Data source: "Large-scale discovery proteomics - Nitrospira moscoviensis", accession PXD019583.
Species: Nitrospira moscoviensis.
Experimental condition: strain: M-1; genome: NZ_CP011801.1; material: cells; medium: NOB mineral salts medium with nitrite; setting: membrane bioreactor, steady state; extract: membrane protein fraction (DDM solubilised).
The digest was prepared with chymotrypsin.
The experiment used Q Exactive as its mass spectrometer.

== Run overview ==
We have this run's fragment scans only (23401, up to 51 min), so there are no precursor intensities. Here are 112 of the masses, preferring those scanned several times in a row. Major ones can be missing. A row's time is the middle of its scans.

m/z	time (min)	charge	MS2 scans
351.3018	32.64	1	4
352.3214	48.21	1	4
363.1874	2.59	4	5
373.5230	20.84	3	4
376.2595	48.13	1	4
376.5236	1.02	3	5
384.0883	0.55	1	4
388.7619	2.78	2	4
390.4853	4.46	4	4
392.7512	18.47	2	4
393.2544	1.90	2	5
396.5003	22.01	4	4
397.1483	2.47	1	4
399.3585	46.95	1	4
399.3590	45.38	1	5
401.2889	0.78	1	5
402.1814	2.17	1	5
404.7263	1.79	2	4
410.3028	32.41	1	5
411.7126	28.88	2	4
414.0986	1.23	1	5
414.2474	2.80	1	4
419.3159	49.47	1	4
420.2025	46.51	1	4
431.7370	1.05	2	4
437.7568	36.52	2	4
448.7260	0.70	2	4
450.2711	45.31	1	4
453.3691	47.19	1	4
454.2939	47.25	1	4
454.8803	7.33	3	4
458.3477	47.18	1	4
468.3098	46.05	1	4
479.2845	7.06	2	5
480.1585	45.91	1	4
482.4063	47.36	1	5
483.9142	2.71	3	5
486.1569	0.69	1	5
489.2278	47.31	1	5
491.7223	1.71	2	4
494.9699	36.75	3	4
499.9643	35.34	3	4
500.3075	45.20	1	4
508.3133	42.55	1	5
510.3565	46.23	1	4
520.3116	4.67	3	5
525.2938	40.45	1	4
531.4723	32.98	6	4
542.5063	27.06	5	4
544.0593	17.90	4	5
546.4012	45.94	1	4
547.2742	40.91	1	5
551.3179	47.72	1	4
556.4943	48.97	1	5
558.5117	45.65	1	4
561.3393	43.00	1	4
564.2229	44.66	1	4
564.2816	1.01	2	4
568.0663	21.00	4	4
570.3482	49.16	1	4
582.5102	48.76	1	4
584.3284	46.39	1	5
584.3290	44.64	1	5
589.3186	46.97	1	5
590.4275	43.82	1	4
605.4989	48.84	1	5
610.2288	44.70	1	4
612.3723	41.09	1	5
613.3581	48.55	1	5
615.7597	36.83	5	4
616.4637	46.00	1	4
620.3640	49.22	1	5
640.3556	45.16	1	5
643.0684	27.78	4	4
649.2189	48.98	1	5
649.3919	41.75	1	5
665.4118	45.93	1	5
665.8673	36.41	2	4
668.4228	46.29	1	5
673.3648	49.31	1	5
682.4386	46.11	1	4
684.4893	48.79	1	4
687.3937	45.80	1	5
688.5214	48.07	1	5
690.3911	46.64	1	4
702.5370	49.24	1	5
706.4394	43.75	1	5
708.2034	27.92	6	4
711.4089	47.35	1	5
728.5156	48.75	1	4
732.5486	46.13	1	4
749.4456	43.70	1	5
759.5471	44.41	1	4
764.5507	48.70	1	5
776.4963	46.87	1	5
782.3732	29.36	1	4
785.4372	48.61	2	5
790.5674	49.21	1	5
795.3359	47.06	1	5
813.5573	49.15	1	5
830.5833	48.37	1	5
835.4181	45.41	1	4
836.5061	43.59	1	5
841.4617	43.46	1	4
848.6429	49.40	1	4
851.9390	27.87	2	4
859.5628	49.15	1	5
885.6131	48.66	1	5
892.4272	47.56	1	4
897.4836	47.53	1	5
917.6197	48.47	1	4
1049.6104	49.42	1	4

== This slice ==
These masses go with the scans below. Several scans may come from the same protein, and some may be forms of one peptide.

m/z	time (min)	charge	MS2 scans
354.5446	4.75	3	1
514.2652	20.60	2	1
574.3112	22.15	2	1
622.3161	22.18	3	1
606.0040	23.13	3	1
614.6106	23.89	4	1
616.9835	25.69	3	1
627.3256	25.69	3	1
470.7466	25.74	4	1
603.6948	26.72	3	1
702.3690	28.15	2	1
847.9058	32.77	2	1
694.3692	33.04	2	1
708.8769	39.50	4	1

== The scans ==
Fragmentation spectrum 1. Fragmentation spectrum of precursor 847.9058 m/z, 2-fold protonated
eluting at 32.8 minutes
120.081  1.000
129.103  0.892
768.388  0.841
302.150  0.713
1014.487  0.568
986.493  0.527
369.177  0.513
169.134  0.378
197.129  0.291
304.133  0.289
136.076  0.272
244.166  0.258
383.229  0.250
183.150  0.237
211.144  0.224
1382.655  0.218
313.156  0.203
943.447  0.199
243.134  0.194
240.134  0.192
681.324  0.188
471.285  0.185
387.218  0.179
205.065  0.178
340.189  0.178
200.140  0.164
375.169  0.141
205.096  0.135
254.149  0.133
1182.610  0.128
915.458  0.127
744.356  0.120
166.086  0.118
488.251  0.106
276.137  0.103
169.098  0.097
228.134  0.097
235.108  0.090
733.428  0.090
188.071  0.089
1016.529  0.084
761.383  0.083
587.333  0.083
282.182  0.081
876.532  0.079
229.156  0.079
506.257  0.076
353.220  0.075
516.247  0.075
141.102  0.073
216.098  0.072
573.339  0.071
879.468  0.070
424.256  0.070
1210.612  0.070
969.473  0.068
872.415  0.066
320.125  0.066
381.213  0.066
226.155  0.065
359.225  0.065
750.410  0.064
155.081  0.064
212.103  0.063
Shortlist:
1. RVMPMEQAAPVGDFF 0.99
From: Adenosylhomocysteinase (ahcY, A0A0K2G8F8)
Ions assigned:
120.081: immonium F
166.086: y1
240.134: AAP internal
254.149: PVG internal
313.156: y2
320.125: GDF internal
359.225: a3
369.177: PVGD internal
387.218: b3
516.247: PVGDF internal
681.324: y6
744.356: b6
872.415: b7
915.458: a8
943.447: b8
986.493: a9
1014.487: b9
1182.610: a11
1210.612: b11
1382.655: b13

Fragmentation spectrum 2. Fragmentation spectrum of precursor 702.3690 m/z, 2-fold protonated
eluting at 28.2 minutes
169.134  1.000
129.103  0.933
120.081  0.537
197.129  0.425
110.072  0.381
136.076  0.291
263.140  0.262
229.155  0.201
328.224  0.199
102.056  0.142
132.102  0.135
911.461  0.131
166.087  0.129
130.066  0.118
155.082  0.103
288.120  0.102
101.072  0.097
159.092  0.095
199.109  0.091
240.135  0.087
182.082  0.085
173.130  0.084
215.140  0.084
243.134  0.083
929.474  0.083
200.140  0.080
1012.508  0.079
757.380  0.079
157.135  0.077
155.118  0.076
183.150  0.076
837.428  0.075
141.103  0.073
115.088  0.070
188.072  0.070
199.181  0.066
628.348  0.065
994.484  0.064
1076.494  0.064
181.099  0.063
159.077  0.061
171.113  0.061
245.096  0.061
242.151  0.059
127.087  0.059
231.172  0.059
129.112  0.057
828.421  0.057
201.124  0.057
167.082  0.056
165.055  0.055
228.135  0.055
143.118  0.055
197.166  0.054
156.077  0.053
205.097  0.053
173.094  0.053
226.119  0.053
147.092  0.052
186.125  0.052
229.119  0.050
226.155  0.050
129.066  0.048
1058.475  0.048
Shortlist:
1. KIEWAEATM(ox)PVL 0.90
From: Adenosylhomocysteinase (ahcY, A0A0K2G8F8)
Ions assigned:
102.056: immonium E
132.102: y1
159.092: immonium W
231.172: y2
328.224: y3
628.348: b5
757.380: b6
828.421: b7
911.461: b8-18
929.474: b8
1012.508: b9-64
1076.494: b9

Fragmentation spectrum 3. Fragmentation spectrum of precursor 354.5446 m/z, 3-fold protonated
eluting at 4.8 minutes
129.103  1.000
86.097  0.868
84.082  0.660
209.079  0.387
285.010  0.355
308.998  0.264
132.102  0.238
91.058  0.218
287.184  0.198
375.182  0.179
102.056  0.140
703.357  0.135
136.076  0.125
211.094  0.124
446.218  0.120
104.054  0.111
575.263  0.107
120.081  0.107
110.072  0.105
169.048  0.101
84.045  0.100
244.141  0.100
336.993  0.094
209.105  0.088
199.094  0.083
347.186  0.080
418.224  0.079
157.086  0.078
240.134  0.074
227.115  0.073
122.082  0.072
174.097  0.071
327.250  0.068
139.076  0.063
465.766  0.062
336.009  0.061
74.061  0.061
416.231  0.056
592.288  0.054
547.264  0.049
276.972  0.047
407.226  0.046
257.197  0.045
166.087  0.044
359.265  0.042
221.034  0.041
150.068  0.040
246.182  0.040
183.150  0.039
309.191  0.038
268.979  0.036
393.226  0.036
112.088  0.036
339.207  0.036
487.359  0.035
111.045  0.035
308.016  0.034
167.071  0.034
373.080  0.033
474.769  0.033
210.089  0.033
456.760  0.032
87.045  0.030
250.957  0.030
Shortlist:
1. RSMAEKKVL 0.99
From: Adenosylhomocysteinase (ahcY, A0A0K2G8F8)
Ions assigned:
84.045: immonium E-18
84.082: immonium K-17
86.097: immonium L/I
102.056: immonium E
104.054: immonium M
112.088: immonium R-17
132.102: y1
227.115: b2-17
244.141: b2
347.186: a3
359.265: y3
375.182: b3
407.226: b7-18(2+)
416.231: b7(2+)
418.224: a4
446.218: b4
456.760: b8-18(2+)
465.766: b8(2+)
487.359: y4
547.264: a5
575.263: b5
703.357: b6

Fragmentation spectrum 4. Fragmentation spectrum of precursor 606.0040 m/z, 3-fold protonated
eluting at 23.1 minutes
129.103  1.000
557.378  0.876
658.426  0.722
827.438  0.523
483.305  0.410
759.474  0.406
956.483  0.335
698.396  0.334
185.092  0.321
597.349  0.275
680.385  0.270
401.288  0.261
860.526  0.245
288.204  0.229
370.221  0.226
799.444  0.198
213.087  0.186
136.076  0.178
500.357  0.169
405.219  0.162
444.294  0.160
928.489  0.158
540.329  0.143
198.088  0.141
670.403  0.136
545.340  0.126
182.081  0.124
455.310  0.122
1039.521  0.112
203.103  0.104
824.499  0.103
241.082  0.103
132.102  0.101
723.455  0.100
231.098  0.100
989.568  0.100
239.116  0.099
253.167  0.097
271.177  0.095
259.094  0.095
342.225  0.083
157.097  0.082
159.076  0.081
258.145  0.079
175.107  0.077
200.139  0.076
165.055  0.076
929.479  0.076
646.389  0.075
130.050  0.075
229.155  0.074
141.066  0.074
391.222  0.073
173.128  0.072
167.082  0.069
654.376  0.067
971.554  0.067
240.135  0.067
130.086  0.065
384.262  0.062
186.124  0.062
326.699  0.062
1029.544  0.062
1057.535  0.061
Shortlist:
1. RNVIGGTEETTTGVIRL 0.99
From: Adenosylhomocysteinase (ahcY, A0A0K2G8F8)
Ions assigned:
129.103: GV-28 internal
132.102: y1
141.066: GT-18 internal
157.097: GV internal
159.076: GT internal
175.107: TT-28 internal
185.092: TT-18 internal
203.103: TT internal
213.087: TE-18 internal
231.098: TE internal
240.135: TGV-18 internal
241.082: EE-18 internal
258.145: TGV internal
259.094: EE internal
271.177: y2-17
288.204: y2
342.225: a3
370.221: b3
384.262: y3-17
401.288: y3
405.219: b8-18(2+)
455.310: a4
483.305: b4
500.357: y4
540.329: b5
557.378: y5
597.349: b6
658.426: y6
670.403: a7
680.385: b7-18
698.396: b7
759.474: y7
799.444: a8
827.438: b8
860.526: y8
928.489: a9
956.483: b9
971.554: y9-18
989.568: y9
1039.521: b10-18
1057.535: b10

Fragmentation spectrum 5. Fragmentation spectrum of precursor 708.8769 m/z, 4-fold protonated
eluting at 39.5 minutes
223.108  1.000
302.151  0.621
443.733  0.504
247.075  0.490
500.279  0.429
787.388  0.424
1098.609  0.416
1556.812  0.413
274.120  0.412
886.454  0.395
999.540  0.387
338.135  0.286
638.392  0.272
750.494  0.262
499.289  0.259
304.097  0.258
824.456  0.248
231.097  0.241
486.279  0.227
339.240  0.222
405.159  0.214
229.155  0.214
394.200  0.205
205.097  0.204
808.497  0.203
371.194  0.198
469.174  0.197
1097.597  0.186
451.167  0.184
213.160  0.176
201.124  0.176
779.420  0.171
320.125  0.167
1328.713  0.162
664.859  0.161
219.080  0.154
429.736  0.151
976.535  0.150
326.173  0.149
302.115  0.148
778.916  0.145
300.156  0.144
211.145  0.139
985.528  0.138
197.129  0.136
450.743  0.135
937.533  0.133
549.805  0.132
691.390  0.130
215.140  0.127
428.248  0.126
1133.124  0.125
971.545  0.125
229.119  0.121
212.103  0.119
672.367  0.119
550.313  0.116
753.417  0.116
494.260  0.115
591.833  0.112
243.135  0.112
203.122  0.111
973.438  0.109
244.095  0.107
Shortlist:
1. RAKGMGADVIVTEIDPLKGLEAVMDGF 0.90
From: Adenosylhomocysteinase (ahcY, A0A0K2G8F8)
Ions assigned:
201.124: VT internal
205.097: y2-18
211.145: PL internal
213.160: VI internal
215.140: EI-28 internal
219.080: MD-28 internal
223.108: y2
229.119: ID internal
231.097: TE internal
243.135: EI internal
244.095: GAD internal
247.075: MD internal
300.156: GLE internal
302.151: AVM internal
304.097: MDG internal
320.125: y3-18
326.173: IDP internal
338.135: y3
339.240: PLK internal
371.194: GLEA internal
394.200: b8(2+)
428.248: KGLE internal
443.733: b9(2+)
451.167: y4-18
469.174: y4
500.279: b10(2+)
549.805: b11(2+)
638.392: PLKGLE internal
664.859: b13(2+)
672.367: b7
778.916: b15(2+)
779.420: b15(2+) M+1
787.388: b8
886.454: b9
971.545: a10
976.535: b19(2+)
999.540: b10
1097.597: b21(2+)
1098.609: b11
1133.124: b22(2+)
1328.713: b13
1556.812: b15

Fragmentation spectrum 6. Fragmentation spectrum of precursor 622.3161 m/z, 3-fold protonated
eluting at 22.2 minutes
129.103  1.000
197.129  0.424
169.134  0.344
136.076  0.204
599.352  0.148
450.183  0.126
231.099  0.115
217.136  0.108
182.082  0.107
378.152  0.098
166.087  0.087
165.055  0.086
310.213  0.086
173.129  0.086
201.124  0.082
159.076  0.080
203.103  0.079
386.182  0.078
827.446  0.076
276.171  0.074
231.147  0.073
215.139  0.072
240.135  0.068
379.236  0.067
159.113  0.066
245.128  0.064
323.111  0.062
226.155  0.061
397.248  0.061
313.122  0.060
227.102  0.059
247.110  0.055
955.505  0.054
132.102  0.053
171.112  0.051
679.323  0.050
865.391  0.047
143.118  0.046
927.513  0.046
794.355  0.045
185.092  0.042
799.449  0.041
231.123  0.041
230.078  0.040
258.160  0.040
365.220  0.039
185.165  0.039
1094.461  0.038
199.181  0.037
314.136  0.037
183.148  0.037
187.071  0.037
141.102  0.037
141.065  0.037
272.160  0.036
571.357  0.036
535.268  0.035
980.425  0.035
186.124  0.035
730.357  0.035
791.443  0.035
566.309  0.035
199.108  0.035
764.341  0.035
Shortlist:
1. KFPVISVNDADTKHM(ox)F 0.90
From: Adenosylhomocysteinase (ahcY, A0A0K2G8F8)
Ions assigned:
166.087: y1
258.160: b2-18
276.171: b2
313.122: y2
386.182: y3-64
450.183: y3
679.323: y5
730.357: y6-64
794.355: y6
865.391: y7
980.425: y8
1094.461: y9

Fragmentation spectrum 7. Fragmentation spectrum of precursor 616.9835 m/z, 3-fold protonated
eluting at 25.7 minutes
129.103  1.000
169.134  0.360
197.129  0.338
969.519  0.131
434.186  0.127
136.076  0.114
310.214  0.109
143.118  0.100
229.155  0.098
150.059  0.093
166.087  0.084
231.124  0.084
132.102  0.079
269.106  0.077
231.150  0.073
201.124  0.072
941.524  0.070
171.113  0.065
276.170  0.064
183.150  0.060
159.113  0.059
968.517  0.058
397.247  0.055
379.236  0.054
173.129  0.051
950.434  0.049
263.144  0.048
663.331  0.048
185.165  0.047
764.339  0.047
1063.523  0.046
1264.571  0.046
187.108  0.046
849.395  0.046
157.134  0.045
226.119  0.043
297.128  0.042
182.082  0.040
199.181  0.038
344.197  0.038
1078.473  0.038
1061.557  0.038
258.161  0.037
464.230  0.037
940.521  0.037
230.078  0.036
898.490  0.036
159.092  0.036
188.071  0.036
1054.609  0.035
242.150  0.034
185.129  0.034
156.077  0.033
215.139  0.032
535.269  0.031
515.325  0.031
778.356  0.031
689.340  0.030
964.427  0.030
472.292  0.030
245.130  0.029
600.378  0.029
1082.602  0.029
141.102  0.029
Compared with scan 6, the neutral mass is about 16.00 Da lighter. Recurring here: that scan's b2 and y1. Moved by the same mass: that scan's y2 to 297.128, y3 to 434.186, y5 to 663.331, y6 to 778.356, y7 to 849.395.
Shortlist:
1. KFPVISVNDADTKHMF 0.90
From: Adenosylhomocysteinase (ahcY, A0A0K2G8F8)
Ions assigned:
166.087: y1
258.161: b2-18
276.170: b2
297.128: y2
434.186: y3
472.292: b4
663.331: y5
689.340: y12(2+)
778.356: y6
849.395: y7
964.427: y8
1078.473: y9
1264.571: y11

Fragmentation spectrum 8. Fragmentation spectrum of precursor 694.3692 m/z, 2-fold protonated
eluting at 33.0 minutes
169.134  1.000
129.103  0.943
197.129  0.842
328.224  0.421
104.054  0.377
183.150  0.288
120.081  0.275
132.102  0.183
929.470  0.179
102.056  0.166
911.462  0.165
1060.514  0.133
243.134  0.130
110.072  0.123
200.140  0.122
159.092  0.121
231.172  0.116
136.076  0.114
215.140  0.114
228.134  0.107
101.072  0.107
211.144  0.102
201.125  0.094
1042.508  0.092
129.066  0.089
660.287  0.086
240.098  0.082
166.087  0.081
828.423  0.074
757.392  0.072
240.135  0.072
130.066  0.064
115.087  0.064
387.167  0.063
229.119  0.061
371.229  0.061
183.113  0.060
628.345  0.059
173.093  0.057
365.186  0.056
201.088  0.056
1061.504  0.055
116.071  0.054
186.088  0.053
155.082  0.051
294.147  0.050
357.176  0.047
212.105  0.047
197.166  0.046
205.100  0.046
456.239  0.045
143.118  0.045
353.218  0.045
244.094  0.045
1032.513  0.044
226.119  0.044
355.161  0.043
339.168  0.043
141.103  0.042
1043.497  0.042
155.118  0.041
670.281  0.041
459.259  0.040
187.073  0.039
Relative to scan 2, the neutral mass is about 16.00 Da lighter. Recurring here: scan 2's b5, b6, b7, b8, y1, y2 and y3. Shifted by that mass: that scan's b9 to 1060.514.
Shortlist:
1. KIEWAEATMPVL 0.99
From: Adenosylhomocysteinase (ahcY, A0A0K2G8F8)
Ions assigned:
102.056: immonium E
104.054: immonium M
132.102: y1
159.092: immonium W
231.172: y2
328.224: y3
353.218: b3-18
371.229: b3
387.167: EWA internal
456.239: b8-18(2+)
459.259: y4
628.345: b5
757.392: b6
828.423: b7
911.462: b8-18
929.470: b8
1032.513: a9
1042.508: b9-18
1043.497: b9-17
1060.514: b9

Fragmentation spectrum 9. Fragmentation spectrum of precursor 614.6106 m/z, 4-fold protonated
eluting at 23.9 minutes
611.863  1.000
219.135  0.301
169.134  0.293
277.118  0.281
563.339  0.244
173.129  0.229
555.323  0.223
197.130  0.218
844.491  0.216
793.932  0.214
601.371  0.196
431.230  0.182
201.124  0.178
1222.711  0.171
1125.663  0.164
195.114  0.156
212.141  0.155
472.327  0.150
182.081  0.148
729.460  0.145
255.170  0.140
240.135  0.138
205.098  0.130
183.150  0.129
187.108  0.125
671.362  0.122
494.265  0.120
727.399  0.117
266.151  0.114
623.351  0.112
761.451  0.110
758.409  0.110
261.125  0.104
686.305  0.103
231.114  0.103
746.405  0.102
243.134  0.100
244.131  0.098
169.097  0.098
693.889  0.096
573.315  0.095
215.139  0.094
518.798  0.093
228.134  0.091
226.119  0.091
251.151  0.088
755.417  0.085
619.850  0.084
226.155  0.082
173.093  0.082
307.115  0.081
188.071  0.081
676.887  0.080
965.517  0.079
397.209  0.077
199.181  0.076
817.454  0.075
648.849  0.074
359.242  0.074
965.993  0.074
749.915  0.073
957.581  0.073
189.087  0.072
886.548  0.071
Shortlist:
1. KM(ox)LEKKVYPVPPAIDKEIARL as its M+1 isotope 0.99
From: Adenosylhomocysteinase (ahcY, A0A0K2G8F8)
Ions assigned:
195.114: b3(2+)
212.141: b2-64
266.151: PPA internal
359.242: y3
397.209: PAID internal
472.327: y4
494.265: PPAID internal
518.798: b8(2+)
563.339: y10(2+)
601.371: y5
611.863: y11(2+)
729.460: y6
844.491: y7
957.581: y8
1125.663: y10
1222.711: y11

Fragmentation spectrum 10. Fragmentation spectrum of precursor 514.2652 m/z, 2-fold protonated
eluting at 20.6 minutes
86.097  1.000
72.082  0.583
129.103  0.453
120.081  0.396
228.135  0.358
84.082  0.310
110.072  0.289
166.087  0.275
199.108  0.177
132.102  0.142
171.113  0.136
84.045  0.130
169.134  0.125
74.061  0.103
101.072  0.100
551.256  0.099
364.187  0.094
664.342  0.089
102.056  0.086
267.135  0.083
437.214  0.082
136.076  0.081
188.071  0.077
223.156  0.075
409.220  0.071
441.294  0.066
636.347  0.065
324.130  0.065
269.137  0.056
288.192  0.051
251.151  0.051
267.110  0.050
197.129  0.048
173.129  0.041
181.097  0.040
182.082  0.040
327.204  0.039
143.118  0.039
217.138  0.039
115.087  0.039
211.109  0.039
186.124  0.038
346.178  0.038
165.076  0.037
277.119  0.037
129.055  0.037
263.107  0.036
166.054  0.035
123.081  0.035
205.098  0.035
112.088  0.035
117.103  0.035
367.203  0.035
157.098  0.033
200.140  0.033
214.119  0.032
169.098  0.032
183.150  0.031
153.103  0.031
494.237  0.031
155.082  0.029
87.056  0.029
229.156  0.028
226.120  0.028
Shortlist:
1. VQHEGIPTF 0.90
From: Adenosylhomocysteinase (ahcY, A0A0K2G8F8)
Ions assigned:
72.082: immonium V
74.061: immonium T
84.045: immonium E-18
86.097: immonium L/I
101.072: immonium Q
102.056: immonium E
110.072: immonium H
120.081: immonium F
143.118: GI-28 internal
166.087: y1
171.113: GI internal
181.097: PT-18 internal
199.108: PT internal
200.140: a2
211.109: b2-17
228.135: b2
267.110: HE internal
267.135: y2
324.130: HEG internal
346.178: y3-18
364.187: y3
437.214: HEGI internal
494.237: b4
551.256: b5
636.347: a6
664.342: b6

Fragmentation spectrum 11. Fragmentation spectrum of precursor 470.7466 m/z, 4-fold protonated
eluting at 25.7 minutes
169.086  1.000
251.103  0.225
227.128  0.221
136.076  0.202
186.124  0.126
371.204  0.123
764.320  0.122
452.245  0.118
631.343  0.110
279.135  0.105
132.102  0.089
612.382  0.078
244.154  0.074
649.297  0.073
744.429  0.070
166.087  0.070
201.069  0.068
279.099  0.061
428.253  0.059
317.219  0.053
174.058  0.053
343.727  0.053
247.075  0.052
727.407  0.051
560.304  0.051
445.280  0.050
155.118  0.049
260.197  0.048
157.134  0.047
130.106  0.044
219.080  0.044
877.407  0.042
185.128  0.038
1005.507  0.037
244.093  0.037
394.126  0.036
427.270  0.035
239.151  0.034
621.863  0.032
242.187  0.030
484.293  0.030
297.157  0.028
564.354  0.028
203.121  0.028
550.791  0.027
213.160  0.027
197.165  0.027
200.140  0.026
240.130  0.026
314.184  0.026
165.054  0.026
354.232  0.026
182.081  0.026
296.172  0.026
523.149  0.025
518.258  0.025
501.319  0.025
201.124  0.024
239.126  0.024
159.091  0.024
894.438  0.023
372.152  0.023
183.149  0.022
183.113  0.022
Shortlist:
1. MDYDVRDIKLADQGKL 0.99
From: Adenosylhomocysteinase (ahcY, A0A0K2G8F8)
Ions assigned:
132.102: y1
136.076: immonium Y
219.080: a2
242.187: y2-18
247.075: b2
260.197: y2
314.184: QGK internal
317.219: y3
371.204: DVR internal
372.152: ADQG internal
394.126: DYD internal
427.270: y4-18
428.253: y4-17
445.280: y4
560.304: y5
631.343: y6
727.407: y7-17
744.429: y7

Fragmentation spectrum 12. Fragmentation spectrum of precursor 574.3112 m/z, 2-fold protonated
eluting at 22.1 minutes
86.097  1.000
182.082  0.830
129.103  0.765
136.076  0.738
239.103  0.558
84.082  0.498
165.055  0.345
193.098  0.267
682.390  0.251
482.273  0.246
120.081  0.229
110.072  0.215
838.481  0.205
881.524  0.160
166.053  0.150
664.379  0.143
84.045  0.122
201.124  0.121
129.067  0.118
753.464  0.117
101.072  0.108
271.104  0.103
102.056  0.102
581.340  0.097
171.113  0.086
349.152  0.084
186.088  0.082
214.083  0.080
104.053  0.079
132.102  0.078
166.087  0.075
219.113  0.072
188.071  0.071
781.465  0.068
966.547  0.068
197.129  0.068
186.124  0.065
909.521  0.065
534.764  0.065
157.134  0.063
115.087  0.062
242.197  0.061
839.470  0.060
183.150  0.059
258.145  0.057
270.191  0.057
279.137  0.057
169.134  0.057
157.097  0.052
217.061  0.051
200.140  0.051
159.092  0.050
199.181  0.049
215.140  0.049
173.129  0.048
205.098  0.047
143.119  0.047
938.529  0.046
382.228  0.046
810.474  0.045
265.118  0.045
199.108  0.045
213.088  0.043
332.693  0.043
Shortlist:
1. RIPDVTVGAGY 0.99
From: Putative Outer membrane protein TolC (NITMOv2_2412, A0A0K2GDZ7)
Ions assigned:
86.097: immonium L/I
101.072: GA-28 internal
129.067: GA internal
129.103: VG-28 internal
136.076: immonium Y
157.097: VG internal
173.129: VT-28 internal
182.082: y1
186.088: GAG internal
201.124: VT internal
213.088: PD internal
239.103: y2
242.197: a2
258.145: TVG internal
270.191: b2
332.693: b6-18(2+)
349.152: y4-18
382.228: b7-18(2+)
482.273: b4
581.340: b5
664.379: b6-18
682.390: b6
753.464: a7
781.465: b7
838.481: b8
881.524: a9
909.521: b9
966.547: b10

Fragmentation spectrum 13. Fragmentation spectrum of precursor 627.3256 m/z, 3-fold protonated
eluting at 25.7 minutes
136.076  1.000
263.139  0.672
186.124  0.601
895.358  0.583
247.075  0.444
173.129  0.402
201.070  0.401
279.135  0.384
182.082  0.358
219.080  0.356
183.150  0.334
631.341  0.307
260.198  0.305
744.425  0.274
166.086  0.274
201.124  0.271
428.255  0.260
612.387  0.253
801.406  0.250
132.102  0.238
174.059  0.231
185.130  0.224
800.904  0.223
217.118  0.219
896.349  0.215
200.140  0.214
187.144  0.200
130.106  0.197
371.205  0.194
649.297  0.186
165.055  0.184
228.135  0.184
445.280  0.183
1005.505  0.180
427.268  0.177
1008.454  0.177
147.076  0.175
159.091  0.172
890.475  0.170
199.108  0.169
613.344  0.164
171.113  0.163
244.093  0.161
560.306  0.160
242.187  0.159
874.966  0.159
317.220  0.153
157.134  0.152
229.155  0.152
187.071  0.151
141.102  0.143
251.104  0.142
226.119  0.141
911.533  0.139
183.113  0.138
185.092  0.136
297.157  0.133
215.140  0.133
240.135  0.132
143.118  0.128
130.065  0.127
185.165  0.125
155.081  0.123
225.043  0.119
Same neutral mass as scan 11, in a different charge state and at about the same time. The peaks in common include scan 11's b2, y1, y2, y3, y4, y5, y6 and y7.
Shortlist:
1. MDYDVRDIKLADQGKL 0.99
From: Adenosylhomocysteinase (ahcY, A0A0K2G8F8)
Ions assigned:
132.102: y1
136.076: immonium Y
219.080: a2
242.187: y2-18
247.075: b2
260.198: y2
317.220: y3
371.205: DVR internal
427.268: y4-18
428.255: y4-17
445.280: y4
560.306: y5
631.341: y6
744.425: y7
874.966: y15(2+)
895.358: b7
1008.454: b8

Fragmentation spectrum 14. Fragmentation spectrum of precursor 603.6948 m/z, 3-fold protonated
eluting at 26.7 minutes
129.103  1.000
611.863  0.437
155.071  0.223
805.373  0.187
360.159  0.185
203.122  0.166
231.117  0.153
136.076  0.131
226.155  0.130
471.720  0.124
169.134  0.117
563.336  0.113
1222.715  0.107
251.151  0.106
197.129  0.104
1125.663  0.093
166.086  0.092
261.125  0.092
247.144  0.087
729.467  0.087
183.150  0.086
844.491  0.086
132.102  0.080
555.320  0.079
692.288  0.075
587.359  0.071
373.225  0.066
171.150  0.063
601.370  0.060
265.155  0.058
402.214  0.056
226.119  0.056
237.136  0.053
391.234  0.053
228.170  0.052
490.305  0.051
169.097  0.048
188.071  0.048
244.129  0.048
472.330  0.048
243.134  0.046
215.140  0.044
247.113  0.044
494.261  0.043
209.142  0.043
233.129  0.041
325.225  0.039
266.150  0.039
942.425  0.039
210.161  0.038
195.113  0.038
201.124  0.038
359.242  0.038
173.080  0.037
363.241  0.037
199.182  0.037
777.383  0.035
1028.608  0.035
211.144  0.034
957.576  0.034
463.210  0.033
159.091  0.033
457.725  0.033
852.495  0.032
Shortlist:
1. KVYPVPPAIDKEIARL 0.99
From: Adenosylhomocysteinase (ahcY, A0A0K2G8F8)
Ions assigned:
132.102: y1
136.076: immonium Y
210.161: b2-18
211.144: b2-17
228.170: b2
266.150: PPA internal
359.242: y3
363.241: a3
373.225: b3-18
391.234: b3
472.330: y4
494.261: PPAID internal
563.336: y10(2+)
587.359: b5
601.370: y5
611.863: y11(2+)
729.467: y6
844.491: y7
852.495: b8
957.576: y8
1028.608: y9
1125.663: y10
1222.715: y11

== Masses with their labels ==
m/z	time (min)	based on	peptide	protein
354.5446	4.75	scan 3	RSMAEKKVL	ahcY
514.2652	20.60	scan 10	VQHEGIPTF	ahcY
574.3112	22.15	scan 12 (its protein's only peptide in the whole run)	RIPDVTVGAGY	Putative Outer membrane protein TolC (A0A0K2GDZ7) (rests on one peptide)
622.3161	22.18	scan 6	KFPVISVNDADTKHM(ox)F	ahcY
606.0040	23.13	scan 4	RNVIGGTEETTTGVIRL	ahcY
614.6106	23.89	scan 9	KM(ox)LEKKVYPVPPAIDKEIARL as its M+1 isotope	ahcY
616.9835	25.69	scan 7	KFPVISVNDADTKHMF	ahcY
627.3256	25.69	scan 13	MDYDVRDIKLADQGKL	ahcY
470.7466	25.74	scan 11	MDYDVRDIKLADQGKL	ahcY
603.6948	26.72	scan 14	KVYPVPPAIDKEIARL	ahcY
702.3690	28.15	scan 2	KIEWAEATM(ox)PVL	ahcY
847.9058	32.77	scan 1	RVMPMEQAAPVGDFF	ahcY
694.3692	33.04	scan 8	KIEWAEATMPVL	ahcY
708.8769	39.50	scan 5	RAKGMGADVIVTEIDPLKGLEAVMDGF	ahcY

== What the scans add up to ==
- Scans 1, 2, 3, 4, 5, 6, 7, 8, 9, 10, 11, 13 and 14: 10 peptides of Adenosylhomocysteinase (ahcY, A0A0K2G8F8). These scans cover residues 1-28, 89-97, 142-183, 225-266 and 371-391 of its 418 residues.